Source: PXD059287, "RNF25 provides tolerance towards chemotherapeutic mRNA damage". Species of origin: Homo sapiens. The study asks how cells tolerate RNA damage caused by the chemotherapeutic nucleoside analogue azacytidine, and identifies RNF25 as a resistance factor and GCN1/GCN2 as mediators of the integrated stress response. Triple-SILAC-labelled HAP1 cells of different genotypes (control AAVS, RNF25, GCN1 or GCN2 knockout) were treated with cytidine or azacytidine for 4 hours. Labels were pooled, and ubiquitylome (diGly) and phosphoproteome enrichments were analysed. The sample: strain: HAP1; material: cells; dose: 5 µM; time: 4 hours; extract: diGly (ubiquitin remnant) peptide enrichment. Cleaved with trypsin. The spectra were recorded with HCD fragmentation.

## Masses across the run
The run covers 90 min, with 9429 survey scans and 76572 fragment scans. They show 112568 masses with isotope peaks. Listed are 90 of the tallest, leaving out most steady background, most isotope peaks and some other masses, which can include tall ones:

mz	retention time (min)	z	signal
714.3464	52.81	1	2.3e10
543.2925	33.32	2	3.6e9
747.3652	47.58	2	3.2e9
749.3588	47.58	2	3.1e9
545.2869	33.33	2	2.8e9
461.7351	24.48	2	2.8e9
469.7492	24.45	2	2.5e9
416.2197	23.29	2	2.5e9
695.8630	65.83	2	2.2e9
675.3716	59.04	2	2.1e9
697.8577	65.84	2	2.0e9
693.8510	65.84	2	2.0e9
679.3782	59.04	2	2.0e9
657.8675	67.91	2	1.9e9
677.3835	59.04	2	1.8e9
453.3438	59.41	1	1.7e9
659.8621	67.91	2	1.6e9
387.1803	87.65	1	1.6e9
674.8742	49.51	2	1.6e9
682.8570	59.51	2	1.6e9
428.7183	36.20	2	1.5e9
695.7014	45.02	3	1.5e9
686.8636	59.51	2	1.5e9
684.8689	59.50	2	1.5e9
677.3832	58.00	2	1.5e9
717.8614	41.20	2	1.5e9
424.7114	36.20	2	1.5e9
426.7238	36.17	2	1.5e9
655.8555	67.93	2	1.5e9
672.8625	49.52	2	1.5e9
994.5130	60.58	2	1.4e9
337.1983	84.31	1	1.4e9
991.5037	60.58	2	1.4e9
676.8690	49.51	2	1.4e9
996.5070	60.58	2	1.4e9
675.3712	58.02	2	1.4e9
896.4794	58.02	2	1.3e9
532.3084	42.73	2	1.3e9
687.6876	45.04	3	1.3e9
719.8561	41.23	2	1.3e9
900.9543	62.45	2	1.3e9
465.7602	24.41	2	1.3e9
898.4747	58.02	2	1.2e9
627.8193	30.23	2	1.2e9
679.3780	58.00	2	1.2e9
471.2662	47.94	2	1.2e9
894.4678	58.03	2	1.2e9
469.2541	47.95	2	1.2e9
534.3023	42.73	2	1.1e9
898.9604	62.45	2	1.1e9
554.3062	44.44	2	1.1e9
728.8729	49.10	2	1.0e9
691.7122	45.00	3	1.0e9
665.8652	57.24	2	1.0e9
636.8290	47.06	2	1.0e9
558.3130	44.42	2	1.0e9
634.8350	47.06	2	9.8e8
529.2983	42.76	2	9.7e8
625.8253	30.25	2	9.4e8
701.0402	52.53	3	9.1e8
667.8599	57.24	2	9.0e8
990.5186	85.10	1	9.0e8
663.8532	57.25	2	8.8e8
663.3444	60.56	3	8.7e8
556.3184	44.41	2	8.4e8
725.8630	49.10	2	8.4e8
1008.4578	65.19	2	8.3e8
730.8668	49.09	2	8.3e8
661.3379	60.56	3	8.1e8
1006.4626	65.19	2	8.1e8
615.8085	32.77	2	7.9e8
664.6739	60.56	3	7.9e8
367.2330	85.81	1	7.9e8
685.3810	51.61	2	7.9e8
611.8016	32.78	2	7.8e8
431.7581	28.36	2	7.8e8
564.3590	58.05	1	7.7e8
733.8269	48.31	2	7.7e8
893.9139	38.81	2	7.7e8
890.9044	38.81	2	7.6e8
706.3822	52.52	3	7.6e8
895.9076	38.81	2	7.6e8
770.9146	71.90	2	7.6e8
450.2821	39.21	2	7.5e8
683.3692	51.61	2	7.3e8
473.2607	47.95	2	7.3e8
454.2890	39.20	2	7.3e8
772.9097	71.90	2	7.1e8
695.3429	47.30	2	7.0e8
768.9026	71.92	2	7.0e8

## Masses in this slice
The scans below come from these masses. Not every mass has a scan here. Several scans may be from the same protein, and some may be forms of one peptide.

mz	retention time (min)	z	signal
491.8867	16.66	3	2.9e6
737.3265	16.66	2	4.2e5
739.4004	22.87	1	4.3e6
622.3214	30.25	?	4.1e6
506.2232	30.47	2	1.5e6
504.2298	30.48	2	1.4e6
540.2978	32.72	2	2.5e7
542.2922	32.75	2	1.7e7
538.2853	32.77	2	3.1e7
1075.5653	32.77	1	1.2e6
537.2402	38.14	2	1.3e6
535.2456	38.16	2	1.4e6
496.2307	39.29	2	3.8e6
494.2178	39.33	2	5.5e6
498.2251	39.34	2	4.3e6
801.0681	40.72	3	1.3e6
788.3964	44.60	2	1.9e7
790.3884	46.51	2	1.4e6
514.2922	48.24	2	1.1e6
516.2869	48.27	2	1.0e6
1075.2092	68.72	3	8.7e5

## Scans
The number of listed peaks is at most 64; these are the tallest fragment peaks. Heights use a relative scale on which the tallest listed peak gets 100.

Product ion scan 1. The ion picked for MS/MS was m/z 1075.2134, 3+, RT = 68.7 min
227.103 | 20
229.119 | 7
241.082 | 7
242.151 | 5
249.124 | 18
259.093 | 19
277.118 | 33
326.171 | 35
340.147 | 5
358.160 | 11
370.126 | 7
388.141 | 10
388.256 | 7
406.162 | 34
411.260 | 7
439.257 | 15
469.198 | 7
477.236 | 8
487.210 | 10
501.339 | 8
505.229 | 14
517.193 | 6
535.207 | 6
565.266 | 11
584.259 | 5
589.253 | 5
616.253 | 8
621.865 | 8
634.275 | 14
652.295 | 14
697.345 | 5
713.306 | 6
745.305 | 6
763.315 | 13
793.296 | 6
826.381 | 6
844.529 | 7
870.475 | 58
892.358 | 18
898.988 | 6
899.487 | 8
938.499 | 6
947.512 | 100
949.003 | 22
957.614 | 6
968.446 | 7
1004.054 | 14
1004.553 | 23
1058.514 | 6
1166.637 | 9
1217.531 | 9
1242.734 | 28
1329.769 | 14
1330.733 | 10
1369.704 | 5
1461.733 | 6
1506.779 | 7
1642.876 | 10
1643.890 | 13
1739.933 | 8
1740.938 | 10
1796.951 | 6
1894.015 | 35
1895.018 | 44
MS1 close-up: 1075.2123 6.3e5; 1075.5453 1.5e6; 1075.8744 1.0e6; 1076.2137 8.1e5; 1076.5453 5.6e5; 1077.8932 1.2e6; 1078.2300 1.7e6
Fragment ions:
ion	m/z
y3+ +QIK	388.256
y4+ +L	501.339
y6+ +TK(gg)	844.529
y7+ +L	957.614
y10+ +PGM	1242.734
y10++	621.865
y11+ +S	1329.769
y14+ +PSE	1642.876
y15+ +P	1739.933
y15++	870.475
y16+ +G	1796.951
y16++	898.988
y17+ +P	1894.015
y17++	947.512
y18++ +I	1004.054
y21++ +PEV	1166.637
b2+ +FE	277.118
b3+ +E	406.162
b4+ +V	505.229
b5+ +E	634.275
b6+ +E	763.315
b7+ +E	892.358
b10+ +PEV	1217.531
y17-H2O++	938.499
b5-H2O+	616.253
b6-H2O+	745.305
a2+	249.124
a4+	477.236
int. EP	227.103
int. EV	229.119
int. EE-H2O	241.082
int. LQ	242.151
int. EE	259.093
int. PEV	326.171
int. EEV	358.160
int. PEVI	439.257
int. PGPPSE	565.266
y16++ isotope	899.487
y18++ isotope	1004.553
y14+ isotope	1643.890
y15+ isotope	1740.938
y17+ isotope	1895.018
Possible identities:
1. FEEVEEEPEVIPGPPSESPGMLTK(gg)LQIK	confident

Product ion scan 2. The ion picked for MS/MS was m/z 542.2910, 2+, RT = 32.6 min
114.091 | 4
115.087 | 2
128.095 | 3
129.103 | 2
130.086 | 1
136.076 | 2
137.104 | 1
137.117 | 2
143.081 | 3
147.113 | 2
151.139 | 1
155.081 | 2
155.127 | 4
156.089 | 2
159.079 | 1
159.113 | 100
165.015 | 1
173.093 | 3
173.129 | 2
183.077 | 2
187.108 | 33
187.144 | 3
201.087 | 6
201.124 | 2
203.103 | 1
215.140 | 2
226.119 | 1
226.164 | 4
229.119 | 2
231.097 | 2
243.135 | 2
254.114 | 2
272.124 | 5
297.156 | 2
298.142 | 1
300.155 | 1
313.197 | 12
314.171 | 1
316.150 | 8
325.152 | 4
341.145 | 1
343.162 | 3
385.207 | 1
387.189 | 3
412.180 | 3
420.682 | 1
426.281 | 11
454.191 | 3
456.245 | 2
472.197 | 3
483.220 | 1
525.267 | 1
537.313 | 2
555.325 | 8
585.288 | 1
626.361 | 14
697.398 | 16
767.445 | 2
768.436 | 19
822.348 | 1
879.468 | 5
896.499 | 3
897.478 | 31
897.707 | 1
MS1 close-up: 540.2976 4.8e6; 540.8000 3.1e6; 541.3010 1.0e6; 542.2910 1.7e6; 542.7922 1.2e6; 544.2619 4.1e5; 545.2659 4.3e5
Fragment ions:
ion	m/z
y1+ +K(+8)	155.127
y2+ +A	226.164
y3+ +S	313.197
y4+ +L	426.281
y5+ +E	555.325
y6+ +A	626.361
y7+ +A	697.398
y8+ +A	768.436
y9+ +E	897.478
b2+ +SV	187.108
b3+ +E	316.150
b4+ +A	387.189
y1-H2O+	137.117
y5-H2O+	537.313
y9-H2O+	879.468
b3-H2O+	298.142
a2+	159.113
int. AA-CO	115.087
int. AA	143.081
int. SA	159.079
int. EA-CO	173.093
int. LS-CO	173.129
int. EA-H2O	183.077
int. EA	201.087
int. LS	201.124
int. EL-CO	215.140
int. VE	229.119
int. EL	243.135
int. EAA-H2O	254.114
int. EAA	272.124
int. VEA	300.155
int. AEL	314.171
int. EAAA	343.162
int. AAEL	385.207
Possible identities:
1. SVEAAAELSAK(+8)	confident

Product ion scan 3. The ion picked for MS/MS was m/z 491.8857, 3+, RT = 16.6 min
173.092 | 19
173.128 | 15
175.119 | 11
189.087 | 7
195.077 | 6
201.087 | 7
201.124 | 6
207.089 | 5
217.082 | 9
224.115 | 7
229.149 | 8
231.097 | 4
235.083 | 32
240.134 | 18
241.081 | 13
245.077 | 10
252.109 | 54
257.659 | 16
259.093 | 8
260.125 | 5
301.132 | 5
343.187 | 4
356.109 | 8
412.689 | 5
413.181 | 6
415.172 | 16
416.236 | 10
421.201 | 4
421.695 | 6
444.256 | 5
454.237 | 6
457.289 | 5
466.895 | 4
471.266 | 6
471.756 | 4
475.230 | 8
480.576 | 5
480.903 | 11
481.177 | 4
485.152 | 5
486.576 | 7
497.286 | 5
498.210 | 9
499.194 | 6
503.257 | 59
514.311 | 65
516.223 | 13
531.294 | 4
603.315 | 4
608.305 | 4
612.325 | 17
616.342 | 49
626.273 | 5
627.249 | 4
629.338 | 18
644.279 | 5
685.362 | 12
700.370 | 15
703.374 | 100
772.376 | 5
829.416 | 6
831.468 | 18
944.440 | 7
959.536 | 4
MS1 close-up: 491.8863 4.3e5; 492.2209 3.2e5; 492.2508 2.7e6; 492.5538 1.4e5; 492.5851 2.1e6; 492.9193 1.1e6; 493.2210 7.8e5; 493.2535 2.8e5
Fragment ions:
ion	m/z
y1+ +R	175.119
y3+ +PK(gg)	514.311
y3++	257.659
y4+ +D	629.338
y5+ +A	700.370
y6+ +E	829.416
y7+ +D	944.440
y3-NH3+	497.286
Possible identities:
1. AAEEEDEADPK(gg)R	confident

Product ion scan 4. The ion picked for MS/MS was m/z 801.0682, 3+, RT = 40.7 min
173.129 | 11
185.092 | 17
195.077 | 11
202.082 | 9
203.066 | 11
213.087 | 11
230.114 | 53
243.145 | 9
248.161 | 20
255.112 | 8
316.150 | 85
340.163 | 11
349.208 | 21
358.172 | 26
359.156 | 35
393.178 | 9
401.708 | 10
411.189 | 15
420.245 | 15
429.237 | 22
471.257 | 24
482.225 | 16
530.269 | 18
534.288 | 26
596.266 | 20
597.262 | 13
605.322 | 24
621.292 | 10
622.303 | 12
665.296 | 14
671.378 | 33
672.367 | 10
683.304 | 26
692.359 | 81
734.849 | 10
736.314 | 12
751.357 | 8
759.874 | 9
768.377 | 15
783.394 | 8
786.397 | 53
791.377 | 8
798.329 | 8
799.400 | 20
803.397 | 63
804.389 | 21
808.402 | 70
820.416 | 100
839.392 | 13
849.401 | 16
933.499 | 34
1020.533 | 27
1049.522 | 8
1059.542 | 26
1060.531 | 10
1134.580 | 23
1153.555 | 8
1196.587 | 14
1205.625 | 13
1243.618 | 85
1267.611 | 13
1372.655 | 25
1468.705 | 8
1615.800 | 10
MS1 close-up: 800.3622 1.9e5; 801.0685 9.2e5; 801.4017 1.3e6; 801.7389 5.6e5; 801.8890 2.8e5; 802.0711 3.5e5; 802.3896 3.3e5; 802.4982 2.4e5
Fragment ions:
ion	m/z
y2+ +TK	248.161
y3+ +T	349.208
y4+ +A	420.245
y5+ +N	534.288
y6+ +A	605.322
y7+ +S	692.359
y8+ +Q	820.416
y9+ +I	933.499
y10+ +S	1020.533
y11+ +N	1134.580
y12+ +A	1205.625
y15++ +PSE	759.874
y16+ +P	1615.800
y16++	808.402
b2+ +SD	203.066
b3+ +I	316.150
b4+ +L	429.237
b5+ +K(gg)	671.378
b6+ +D	786.397
b10+	1196.587
b11+ +A	1267.611
b13+ +NS	1468.705
b13++	734.849
y8-NH3+	803.397
y8-H2O++	401.708
y15-NH3++	751.357
y16-H2O++	799.400
b9-H2O+	1049.522
int. PS	185.092
int. NS	202.082
int. DP	213.087
int. K(gg)D	358.172
int. PPSE	411.189
int. LK(gg)D	471.257
int. PPSEA	482.225
int. PPSEAN	596.266
Possible identities:
1. SDILK(gg)DPPSEANSIQSANATTK	confident

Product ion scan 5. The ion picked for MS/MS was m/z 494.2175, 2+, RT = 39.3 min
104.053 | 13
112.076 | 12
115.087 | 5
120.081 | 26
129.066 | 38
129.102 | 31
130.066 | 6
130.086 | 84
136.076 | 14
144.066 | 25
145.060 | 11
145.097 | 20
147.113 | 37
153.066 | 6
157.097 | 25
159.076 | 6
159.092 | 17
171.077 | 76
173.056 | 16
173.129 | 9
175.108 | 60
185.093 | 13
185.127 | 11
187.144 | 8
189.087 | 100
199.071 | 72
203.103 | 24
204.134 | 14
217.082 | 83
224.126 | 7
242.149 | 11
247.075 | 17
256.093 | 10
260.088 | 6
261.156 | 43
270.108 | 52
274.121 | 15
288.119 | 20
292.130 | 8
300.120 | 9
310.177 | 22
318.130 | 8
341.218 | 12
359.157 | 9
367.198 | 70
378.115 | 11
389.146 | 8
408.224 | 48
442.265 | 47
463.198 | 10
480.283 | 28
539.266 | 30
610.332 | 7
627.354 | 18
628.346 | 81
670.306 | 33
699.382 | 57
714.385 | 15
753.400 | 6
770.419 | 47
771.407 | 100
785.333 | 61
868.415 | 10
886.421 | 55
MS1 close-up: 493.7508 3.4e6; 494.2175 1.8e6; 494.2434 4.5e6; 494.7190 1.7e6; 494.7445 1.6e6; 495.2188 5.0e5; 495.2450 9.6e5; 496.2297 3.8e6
Fragment ions:
ion	m/z
y1+ +K	147.113
y2+ +G	204.134
y3+ +G	261.156
y4+ +F	408.224
y5+ +M	539.266
y6+ +M	670.306
y7+ +D	785.333
b2+ +TT	203.103
b3+ +D	318.130
y1-H2O+	129.102
y1-NH3+	130.086
b2-H2O+	185.093
b3-H2O+	300.120
a2+	175.108
int. DMM	378.115
imm. M	104.053
imm. F	120.081
Possible identities:
1. TTDMMFGGK	confident
Further peaks fit a co-eluting peptide: TDGSFIGYK (2+), giving b2+ 217.082, y2+ 310.177, y3+ 367.198, y4+ 480.283, y5+ 627.354, y6+ 714.385, y7+ 771.407

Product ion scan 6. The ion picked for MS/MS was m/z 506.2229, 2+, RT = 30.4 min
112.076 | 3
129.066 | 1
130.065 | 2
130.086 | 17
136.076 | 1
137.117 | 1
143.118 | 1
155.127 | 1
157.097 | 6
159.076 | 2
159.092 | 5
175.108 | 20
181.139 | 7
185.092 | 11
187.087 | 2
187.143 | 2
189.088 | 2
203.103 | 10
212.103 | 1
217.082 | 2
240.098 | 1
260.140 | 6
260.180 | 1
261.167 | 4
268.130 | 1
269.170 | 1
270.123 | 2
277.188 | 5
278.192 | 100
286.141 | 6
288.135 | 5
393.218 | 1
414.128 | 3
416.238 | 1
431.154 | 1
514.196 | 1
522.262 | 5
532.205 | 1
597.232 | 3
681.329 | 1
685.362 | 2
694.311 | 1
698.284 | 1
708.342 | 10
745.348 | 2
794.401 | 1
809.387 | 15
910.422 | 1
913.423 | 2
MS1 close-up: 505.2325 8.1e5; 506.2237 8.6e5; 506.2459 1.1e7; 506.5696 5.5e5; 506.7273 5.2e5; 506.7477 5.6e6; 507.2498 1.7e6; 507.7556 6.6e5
Fragment ions:
ion	m/z
y1+ +K(+8)	155.127
y3+ +GG	269.170
y4+ +F	416.238
y6+ +MM(ox)	694.311
b2+ +TT	203.103
y1-H2O+	137.117
y7-CH4SO+	745.348
b2-H2O+	185.092
b5-CH4SO+	532.205
a2+	175.108
Possible identities:
1. TTDMM(ox)FGGK(+8)	possible
2. TTDM(ox)MFGGK(+8)	unlikely
These differ only in where the modification sits.

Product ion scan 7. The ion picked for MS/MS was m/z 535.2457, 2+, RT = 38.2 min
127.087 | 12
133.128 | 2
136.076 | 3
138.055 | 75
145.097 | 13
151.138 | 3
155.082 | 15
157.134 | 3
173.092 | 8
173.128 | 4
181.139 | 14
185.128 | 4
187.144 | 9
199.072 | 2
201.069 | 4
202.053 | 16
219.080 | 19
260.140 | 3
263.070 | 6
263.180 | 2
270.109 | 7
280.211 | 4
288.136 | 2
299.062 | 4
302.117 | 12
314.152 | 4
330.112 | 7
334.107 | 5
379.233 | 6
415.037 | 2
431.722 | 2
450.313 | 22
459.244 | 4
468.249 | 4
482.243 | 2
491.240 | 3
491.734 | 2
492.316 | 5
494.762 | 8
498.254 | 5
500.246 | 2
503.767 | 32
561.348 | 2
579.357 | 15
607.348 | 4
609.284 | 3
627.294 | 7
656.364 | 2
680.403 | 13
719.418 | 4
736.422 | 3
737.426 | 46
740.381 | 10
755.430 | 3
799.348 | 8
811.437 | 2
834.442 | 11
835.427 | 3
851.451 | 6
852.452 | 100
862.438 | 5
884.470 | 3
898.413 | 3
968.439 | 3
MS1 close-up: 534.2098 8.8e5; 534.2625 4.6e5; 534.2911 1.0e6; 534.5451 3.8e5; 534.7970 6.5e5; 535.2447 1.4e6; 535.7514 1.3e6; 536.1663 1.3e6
Fragment ions:
ion	m/z
y1+ +K[+4.0251]	151.138
y4+ +SME	498.254
y5+ +E	627.294
y5++	314.152
y6+ +I	740.381
y7+ +C[+125.0477]	968.439
b2+ +TC[+125.0477]	330.112
y1-H2O+	133.128
y5-H2O+	609.284
a2+	302.117
Possible identities:
1. TC[+125.0477]IESMEK[+4.0251]	likely

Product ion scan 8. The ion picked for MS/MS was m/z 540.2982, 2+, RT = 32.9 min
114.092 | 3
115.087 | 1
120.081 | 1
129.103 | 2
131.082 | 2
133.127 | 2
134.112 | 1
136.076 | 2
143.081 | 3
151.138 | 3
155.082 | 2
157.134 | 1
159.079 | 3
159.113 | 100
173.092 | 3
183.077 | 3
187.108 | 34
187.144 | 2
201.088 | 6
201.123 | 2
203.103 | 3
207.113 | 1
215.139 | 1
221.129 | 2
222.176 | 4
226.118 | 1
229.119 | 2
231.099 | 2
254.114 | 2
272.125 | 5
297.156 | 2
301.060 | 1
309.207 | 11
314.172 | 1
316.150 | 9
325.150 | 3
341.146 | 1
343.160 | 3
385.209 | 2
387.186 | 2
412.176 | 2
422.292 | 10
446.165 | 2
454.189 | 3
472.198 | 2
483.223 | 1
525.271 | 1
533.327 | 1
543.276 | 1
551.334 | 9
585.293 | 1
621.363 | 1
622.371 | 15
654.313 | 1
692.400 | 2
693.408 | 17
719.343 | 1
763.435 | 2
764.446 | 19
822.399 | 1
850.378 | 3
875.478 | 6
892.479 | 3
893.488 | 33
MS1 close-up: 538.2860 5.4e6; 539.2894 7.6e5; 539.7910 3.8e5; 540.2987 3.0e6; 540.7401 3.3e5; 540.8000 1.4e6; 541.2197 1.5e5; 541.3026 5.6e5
Relative to scan 2, the neutral mass is about 3.99 Da lighter. Shared peaks include that scan's b2+, b3+ and b4+. Shifted by that mass: scan 2's y1+ to 151.138, y2+ to 222.176, y3+ to 309.207, y4+ to 422.292, y5+ to 551.334.
Fragment ions:
ion	m/z
y1+ +K(+4)	151.138
y2+ +A	222.176
y3+ +S	309.207
y4+ +L	422.292
y5+ +E	551.334
y6+ +A	622.371
y7+ +A	693.408
y8+ +A	764.446
y9+ +E	893.488
b2+ +SV	187.108
b3+ +E	316.150
b4+ +A	387.186
y1-H2O+	133.127
y1-NH3+	134.112
y5-H2O+	533.327
y9-H2O+	875.478
a2+	159.113
int. AA-CO	115.087
int. AA	143.081
int. EA-CO	173.092
int. EA-H2O	183.077
int. EA	201.088
int. LS	201.123
int. VE	229.119
int. EAA-H2O	254.114
int. EAA	272.125
int. AEL	314.172
int. EAAA	343.160
int. AAEL	385.209
Possible identities:
1. SVEAAAELSAK(+4)	confident

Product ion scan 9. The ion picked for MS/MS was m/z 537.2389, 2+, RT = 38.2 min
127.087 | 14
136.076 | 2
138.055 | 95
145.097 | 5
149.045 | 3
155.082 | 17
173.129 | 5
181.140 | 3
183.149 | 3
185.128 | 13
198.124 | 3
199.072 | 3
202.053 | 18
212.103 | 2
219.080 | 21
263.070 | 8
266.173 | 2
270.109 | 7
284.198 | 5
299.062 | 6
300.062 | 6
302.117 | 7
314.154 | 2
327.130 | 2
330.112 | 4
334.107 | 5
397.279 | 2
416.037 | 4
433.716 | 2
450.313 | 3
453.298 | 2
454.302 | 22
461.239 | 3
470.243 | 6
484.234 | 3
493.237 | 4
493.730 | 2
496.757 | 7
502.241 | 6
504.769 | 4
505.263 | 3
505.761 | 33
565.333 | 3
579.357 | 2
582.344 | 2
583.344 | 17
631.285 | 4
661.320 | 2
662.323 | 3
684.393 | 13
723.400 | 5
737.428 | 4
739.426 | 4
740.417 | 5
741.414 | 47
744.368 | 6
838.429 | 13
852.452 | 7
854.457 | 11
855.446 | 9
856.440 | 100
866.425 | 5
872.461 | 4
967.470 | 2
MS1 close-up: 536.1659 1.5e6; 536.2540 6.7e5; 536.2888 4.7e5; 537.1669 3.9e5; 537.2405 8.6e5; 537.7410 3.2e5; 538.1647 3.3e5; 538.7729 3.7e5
Fragment ions: nothing assigned
Possible identities: unidentified

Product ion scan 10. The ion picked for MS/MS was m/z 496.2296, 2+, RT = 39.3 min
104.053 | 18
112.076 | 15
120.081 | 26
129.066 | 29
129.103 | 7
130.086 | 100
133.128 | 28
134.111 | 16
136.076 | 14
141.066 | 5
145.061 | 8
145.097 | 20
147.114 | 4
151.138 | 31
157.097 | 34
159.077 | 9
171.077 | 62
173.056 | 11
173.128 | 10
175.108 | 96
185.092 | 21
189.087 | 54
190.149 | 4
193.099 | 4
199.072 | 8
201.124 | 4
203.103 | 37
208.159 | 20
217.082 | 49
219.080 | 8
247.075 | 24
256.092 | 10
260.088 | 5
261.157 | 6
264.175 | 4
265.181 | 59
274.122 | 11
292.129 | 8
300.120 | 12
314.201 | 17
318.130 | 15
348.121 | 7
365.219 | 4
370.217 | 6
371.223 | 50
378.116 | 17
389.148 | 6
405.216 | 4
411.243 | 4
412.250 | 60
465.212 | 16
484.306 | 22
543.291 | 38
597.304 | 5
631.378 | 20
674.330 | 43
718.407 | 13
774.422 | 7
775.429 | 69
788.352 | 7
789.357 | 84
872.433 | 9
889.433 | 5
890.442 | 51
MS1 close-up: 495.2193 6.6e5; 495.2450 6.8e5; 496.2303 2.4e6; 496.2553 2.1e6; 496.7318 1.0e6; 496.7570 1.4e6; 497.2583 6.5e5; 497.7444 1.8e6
Relative to scan 5, the neutral mass is about 4.02 Da heavier. Recurring here: that scan's b2+ and b3+. Shifted by that mass: scan 5's y1+ to 151.138, y2+ to 208.159, y3+ to 265.181, y4+ to 412.250, y5+ to 543.291.
Fragment ions:
ion	m/z
y1+ +K(+4)	151.138
y2+ +G	208.159
y3+ +G	265.181
y4+ +F	412.250
y5+ +M	543.291
y6+ +M	674.330
y7+ +D	789.357
b2+ +TT	203.103
b3+ +D	318.130
y1-H2O+	133.128
y1-NH3+	134.111
y2-H2O+	190.149
b2-H2O+	185.092
b3-H2O+	300.120
a2+	175.108
int. TDM	348.121
int. DMM	378.116
imm. M	104.053
imm. F	120.081
Possible identities:
1. TTDMMFGGK(+4)	confident

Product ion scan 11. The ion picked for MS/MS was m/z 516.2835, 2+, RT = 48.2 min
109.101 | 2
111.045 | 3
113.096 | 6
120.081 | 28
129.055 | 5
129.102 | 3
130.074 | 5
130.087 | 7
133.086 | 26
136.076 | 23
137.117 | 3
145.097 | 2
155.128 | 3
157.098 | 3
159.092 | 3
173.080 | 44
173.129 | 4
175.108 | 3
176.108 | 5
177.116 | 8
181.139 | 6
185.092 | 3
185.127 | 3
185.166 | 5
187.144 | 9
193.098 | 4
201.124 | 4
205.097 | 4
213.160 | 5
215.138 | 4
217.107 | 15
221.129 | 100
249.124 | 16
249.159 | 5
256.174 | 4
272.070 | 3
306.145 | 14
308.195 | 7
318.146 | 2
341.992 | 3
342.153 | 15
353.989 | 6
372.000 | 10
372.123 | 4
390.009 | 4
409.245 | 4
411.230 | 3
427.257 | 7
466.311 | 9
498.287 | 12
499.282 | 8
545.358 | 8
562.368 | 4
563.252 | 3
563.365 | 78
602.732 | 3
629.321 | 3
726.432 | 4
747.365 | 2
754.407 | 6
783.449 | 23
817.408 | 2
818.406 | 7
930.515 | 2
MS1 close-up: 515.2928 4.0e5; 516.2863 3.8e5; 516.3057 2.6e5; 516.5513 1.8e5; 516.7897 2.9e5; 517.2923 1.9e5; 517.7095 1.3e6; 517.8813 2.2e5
Fragment ions:
ion	m/z
y1+ +K(+8)	155.128
y2+ +T	256.174
y4+ +PL	466.311
y5+ +P	563.365
y6+ +Y	726.432
y7+ +G	783.449
y8+ +F	930.515
b2+ +TF	249.124
b3+ +G	306.145
y1-H2O+	137.117
y5-H2O+	545.358
a2+	221.129
int. LT-CO	187.144
int. FG	205.097
int. LT	215.138
int. PPL	308.195
int. GYP	318.146
int. PPLT	409.245
imm. F	120.081
imm. Y	136.076
Possible identities:
1. TFGYPPLTK(+8)	probable

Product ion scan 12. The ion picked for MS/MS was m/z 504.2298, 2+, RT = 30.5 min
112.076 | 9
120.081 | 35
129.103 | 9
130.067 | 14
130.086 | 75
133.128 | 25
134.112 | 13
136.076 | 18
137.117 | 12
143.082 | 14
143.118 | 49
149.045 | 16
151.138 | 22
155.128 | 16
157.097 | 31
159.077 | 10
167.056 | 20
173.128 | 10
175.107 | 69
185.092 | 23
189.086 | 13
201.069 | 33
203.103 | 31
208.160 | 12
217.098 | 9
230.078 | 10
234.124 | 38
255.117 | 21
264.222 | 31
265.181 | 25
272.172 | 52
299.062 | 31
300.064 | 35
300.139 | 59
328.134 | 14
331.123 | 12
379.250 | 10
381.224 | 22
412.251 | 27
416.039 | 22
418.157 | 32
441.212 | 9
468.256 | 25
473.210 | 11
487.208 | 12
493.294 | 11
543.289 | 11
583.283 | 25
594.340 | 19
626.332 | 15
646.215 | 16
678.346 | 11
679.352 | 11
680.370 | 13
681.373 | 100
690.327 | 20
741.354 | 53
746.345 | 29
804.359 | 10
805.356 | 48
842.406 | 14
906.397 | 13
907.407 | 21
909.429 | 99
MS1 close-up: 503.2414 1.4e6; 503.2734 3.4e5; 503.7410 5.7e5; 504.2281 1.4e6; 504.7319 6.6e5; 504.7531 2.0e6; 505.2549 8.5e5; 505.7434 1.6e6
Compared with scan 10, the neutral mass is about 16.00 Da heavier. The peaks in common include scan 10's b2+, y1+, y2+, y3+, y4+ and y5+. Moved by the same mass: that scan's y6+ to 690.327, y7+ to 805.356.
Fragment ions:
ion	m/z
y1+ +K(+4)	151.138
y2+ +G	208.160
y3+ +G	265.181
y4+ +F	412.251
y5+ +M	543.289
y6+ +M(ox)	690.327
y7+ +D	805.356
y8+ +T	906.397
b2+ +TT	203.103
y1-H2O+	133.128
y1-NH3+	134.112
y6-CH4SO+	626.332
y7-CH4SO+	741.354
y8-CH4SO+	842.406
b2-H2O+	185.092
a2+	175.107
imm. F	120.081
Possible identities:
1. TTDM(ox)MFGGK(+4)	probable
2. TTDMM(ox)FGGK(+4)	unlikely
These differ only in where the modification sits.

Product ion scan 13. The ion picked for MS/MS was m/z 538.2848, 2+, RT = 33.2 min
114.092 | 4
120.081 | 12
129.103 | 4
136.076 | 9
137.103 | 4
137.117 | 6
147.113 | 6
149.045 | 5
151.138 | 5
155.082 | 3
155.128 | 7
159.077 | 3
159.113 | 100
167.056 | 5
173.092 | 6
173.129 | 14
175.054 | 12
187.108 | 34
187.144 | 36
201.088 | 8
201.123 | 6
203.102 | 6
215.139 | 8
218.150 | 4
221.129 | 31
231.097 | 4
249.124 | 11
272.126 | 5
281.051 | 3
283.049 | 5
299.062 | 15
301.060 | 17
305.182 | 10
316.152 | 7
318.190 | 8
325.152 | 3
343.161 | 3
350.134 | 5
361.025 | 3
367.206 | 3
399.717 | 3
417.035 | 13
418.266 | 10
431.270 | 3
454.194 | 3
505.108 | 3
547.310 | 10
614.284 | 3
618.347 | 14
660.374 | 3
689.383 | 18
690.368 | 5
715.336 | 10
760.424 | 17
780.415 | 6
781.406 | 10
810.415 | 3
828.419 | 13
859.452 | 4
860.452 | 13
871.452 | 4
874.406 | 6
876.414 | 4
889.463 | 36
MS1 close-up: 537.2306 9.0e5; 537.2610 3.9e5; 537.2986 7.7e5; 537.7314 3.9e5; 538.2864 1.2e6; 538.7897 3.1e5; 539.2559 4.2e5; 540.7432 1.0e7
Relative to scan 8, this peptide measures about 4.03 Da lighter. Shared peaks include scan 8's b2+ and b3+. Shifted by that mass: that scan's y1+ to 147.113, y2+ to 218.150, y3+ to 305.182, y4+ to 418.266, y5+ to 547.310.
Fragment ions:
ion	m/z
y1+ +K	147.113
y2+ +A	218.150
y3+ +S	305.182
y4+ +L	418.266
y5+ +E	547.310
y6+ +A	618.347
y7+ +A	689.383
y8+ +A	760.424
y9+ +E	889.463
b2+ +SV	187.108
b3+ +E	316.152
y1-H2O+	129.103
y2-NH3+	201.123
y9-H2O+	871.452
a2+	159.113
int. SA	159.077
int. EA-CO	173.092
int. EA	201.088
int. EAA	272.126
int. EAAA	343.161
Possible identities:
1. SVEAAAELSAK	confident

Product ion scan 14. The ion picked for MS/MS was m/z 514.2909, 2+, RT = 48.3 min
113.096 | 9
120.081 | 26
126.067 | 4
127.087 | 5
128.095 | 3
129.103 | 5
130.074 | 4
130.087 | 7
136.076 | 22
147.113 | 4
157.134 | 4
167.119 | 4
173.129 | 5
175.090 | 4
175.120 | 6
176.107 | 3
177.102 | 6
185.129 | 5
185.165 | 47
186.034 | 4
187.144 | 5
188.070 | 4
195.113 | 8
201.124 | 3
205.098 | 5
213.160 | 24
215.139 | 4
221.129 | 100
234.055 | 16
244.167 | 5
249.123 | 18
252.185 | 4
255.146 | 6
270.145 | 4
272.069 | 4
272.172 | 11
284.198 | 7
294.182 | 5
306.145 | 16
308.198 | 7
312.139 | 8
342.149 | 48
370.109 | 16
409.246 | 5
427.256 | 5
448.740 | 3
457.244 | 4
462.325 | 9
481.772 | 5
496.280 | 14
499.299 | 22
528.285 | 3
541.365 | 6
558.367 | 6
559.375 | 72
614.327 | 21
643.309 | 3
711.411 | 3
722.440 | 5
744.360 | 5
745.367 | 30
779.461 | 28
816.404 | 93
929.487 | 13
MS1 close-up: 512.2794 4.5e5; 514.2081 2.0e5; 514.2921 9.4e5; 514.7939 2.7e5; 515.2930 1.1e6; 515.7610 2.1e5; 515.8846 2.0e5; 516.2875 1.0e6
Compared with scan 11, this peptide measures about 3.99 Da lighter. The peaks in common include that scan's b2+ and b3+. Moved by the same mass: scan 11's y2+ to 252.185, y4+ to 462.325, y5+ to 559.375, y6+ to 722.440, y7+ to 779.461.
Fragment ions:
ion	m/z
y2+ +TK(+4)	252.185
y4+ +PL	462.325
y5+ +P	559.375
y6+ +Y	722.440
y7+ +G	779.461
b2+ +TF	249.123
b3+ +G	306.145
y5-H2O+	541.365
a2+	221.129
int. PPL	308.198
int. PPLT	409.246
imm. F	120.081
imm. Y	136.076
Possible identities:
1. TFGYPPLTK(+4)	confident

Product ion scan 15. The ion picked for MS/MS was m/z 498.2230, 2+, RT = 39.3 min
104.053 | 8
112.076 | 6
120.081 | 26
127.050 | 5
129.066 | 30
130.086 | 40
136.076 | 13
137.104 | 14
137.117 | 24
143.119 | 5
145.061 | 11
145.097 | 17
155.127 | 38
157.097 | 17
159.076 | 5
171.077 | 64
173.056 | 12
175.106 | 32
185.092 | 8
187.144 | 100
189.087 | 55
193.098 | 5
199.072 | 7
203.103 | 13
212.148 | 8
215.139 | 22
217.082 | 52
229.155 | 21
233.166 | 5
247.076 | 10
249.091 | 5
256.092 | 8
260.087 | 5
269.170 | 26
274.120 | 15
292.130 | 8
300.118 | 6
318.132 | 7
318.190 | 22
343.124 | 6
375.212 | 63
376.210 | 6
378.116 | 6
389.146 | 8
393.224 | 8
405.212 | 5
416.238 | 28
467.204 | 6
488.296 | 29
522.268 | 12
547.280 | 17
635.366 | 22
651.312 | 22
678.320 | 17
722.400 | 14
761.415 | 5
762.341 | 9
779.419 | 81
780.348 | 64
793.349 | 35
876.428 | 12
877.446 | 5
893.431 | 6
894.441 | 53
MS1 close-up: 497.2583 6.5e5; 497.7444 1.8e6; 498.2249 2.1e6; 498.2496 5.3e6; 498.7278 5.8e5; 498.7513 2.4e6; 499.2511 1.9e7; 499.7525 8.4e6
Against scan 5, the neutral mass is about 8.01 Da heavier. Recurring here: scan 5's b2+ and b3+. Moved by the same mass: that scan's y1+ to 155.127, y2+ to 212.148, y3+ to 269.170, y4+ to 416.238, y5+ to 547.280.
Fragment ions:
ion	m/z
y1+ +K(+8)	155.127
y2+ +G	212.148
y3+ +G	269.170
y4+ +F	416.238
y5+ +M	547.280
y6+ +M	678.320
y7+ +D	793.349
b2+ +TT	203.103
b3+ +D	318.132
y1-H2O+	137.117
b2-H2O+	185.092
b3-H2O+	300.118
a2+	175.106
int. DMM	378.116
imm. M	104.053
imm. F	120.081
Possible identities:
1. TTDMMFGGK(+8)	confident

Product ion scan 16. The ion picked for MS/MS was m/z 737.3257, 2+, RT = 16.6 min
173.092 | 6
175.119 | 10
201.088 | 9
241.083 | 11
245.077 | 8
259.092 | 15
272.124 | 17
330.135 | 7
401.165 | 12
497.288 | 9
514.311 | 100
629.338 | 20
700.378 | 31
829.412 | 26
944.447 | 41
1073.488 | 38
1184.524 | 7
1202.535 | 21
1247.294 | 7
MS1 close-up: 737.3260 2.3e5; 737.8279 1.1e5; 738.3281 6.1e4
The same neutral mass as scan 3, in a different charge state and at about the same time. The peaks in common include that scan's y1+, y3+, y4+, y5+, y6+ and y7+.
Fragment ions:
ion	m/z
y1+ +R	175.119
y3+ +PK(gg)	514.311
y4+ +D	629.338
y5+ +A	700.378
y6+ +E	829.412
y7+ +D	944.447
y8+ +E	1073.488
y9+ +E	1202.535
b3+ +AAE	272.124
b4+ +E	401.165
y3-NH3+	497.288
y9-H2O+	1184.524
int. AE-CO	173.092
int. AE	201.088
int. EE-H2O	241.083
int. ED	245.077
int. EE	259.092
Possible identities:
1. AAEEEDEADPK(gg)R	confident

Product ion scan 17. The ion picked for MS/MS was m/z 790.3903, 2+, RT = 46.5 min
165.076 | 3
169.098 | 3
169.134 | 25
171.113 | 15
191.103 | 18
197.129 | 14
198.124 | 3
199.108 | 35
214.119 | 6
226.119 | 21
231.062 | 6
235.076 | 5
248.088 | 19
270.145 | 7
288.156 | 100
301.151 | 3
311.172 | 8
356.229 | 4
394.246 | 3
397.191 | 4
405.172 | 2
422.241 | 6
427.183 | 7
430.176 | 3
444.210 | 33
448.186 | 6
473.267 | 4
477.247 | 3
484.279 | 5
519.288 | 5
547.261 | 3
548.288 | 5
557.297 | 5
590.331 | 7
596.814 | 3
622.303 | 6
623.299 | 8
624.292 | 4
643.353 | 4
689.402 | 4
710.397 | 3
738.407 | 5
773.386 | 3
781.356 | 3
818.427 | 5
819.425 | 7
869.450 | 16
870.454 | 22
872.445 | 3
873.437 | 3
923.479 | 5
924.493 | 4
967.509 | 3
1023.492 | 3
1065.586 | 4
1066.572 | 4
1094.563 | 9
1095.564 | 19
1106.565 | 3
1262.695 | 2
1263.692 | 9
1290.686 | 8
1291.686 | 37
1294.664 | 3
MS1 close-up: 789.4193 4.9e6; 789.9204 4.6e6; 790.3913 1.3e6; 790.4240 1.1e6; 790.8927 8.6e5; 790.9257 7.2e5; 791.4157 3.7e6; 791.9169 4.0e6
Fragment ions:
ion	m/z
y2+ +ND	248.088
y4+ +PV	444.210
y5+ +I	557.297
b2+ +VN	214.119
b3+ +S	301.151
b4+ +M(ox)	448.186
b5+ +V	547.261
b7+ +AY	781.356
b8+ +K(gg)	1023.492
y2-NH3+	231.062
y4-NH3+	427.183
b4-H2O+	430.176
Possible identities:
1. VNSM(ox)VAYK(gg)IPVND	confident

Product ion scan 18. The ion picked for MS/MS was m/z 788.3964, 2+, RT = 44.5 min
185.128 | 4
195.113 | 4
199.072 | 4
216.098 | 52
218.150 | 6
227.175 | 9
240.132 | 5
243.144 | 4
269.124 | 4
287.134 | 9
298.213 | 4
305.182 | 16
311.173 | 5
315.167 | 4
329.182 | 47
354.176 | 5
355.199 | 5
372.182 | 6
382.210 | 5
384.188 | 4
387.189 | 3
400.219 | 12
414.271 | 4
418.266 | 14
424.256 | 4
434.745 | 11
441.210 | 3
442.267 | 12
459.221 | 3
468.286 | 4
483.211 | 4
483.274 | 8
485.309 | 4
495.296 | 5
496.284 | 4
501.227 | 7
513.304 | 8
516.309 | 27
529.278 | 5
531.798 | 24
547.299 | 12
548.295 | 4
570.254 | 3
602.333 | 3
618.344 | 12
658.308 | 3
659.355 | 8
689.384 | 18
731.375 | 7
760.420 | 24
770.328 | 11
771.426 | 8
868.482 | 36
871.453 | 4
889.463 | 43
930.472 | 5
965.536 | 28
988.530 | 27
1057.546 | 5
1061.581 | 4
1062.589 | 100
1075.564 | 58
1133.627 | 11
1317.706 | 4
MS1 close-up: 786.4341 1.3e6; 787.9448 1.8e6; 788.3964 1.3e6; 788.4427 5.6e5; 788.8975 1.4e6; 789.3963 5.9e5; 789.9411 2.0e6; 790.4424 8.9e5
Compared with scan 13, this peptide measures about 500.22 Da heavier. Recurring here: scan 13's y2+, y3+, y4+, y6+, y7+, y8+ and y9+.
Fragment ions:
ion	m/z
y2+ +AK	218.150
y3+ +S	305.182
y4+ +L	418.266
y6+ +AE	618.344
y7+ +A	689.384
y8+ +A	760.420
y9+ +E	889.463
y10+ +V	988.530
y11+ +S	1075.564
y12+ +K(gg)	1317.706
y12++	659.355
b3+ +(ac)-SEK(gg)	501.227
y9-H2O+	871.453
y11-H2O+	1057.546
y11-H2O++	529.278
b4-H2O+	570.254
int. SVEA	387.189
int. EK(gg)S-H2O	441.210
int. EK(gg)S	459.221
Possible identities:
1. (ac)-SEK(gg)SVEAAAELSAK	confident

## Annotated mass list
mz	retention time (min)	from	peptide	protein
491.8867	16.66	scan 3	AAEEEDEADPK(gg)R	PTMS
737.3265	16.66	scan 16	AAEEEDEADPK(gg)R	PTMS
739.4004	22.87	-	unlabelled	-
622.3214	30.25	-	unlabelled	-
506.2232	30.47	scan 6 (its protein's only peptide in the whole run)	TTDMM(ox)FGGK(+8) (only a guess)	AHCYL2, if the peptide is right (rests on one peptide)
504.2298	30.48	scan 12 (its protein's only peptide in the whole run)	TTDM(ox)MFGGK(+4) (site uncertain)	AHCYL2 (rests on one peptide)
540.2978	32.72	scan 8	SVEAAAELSAK(+4)	PTMS
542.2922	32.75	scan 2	SVEAAAELSAK(+8)	PTMS
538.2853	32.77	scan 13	SVEAAAELSAK	PTMS
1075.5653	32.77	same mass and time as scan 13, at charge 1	SVEAAAELSAK	PTMS
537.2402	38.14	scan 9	unlabelled	-
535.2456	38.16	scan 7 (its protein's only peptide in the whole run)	TC[+125.0477]IESMEK[+4.0251] (uncertain)	ZNF654, if the peptide is right (rests on one peptide)
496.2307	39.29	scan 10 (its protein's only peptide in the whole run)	TTDMMFGGK(+4)	AHCYL2 (rests on one peptide)
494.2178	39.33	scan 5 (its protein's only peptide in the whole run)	TTDMMFGGK	AHCYL2 (rests on one peptide)
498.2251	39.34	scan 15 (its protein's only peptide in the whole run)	TTDMMFGGK(+8)	AHCYL2 (rests on one peptide)
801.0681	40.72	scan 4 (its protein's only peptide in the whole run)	SDILK(gg)DPPSEANSIQSANATTK	RYBP (rests on one peptide)
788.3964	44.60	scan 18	(ac)-SEK(gg)SVEAAAELSAK	PTMS
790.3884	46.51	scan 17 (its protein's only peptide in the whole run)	VNSM(ox)VAYK(gg)IPVND	MAD2L1 (rests on one peptide)
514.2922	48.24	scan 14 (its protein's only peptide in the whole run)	TFGYPPLTK(+4)	KYAT1 (rests on one peptide)
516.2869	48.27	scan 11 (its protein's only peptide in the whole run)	TFGYPPLTK(+8)	KYAT1 (rests on one peptide)
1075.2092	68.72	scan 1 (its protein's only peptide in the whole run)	FEEVEEEPEVIPGPPSESPGMLTK(gg)LQIK	PRPF3 (rests on one peptide)

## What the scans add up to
- Scans 2, 3, 8, 13, 16 and 18: 3 peptides of Parathymosin (PTMS, P20962). These scans cover residues 2-15 and 82-93 of its 102 residues.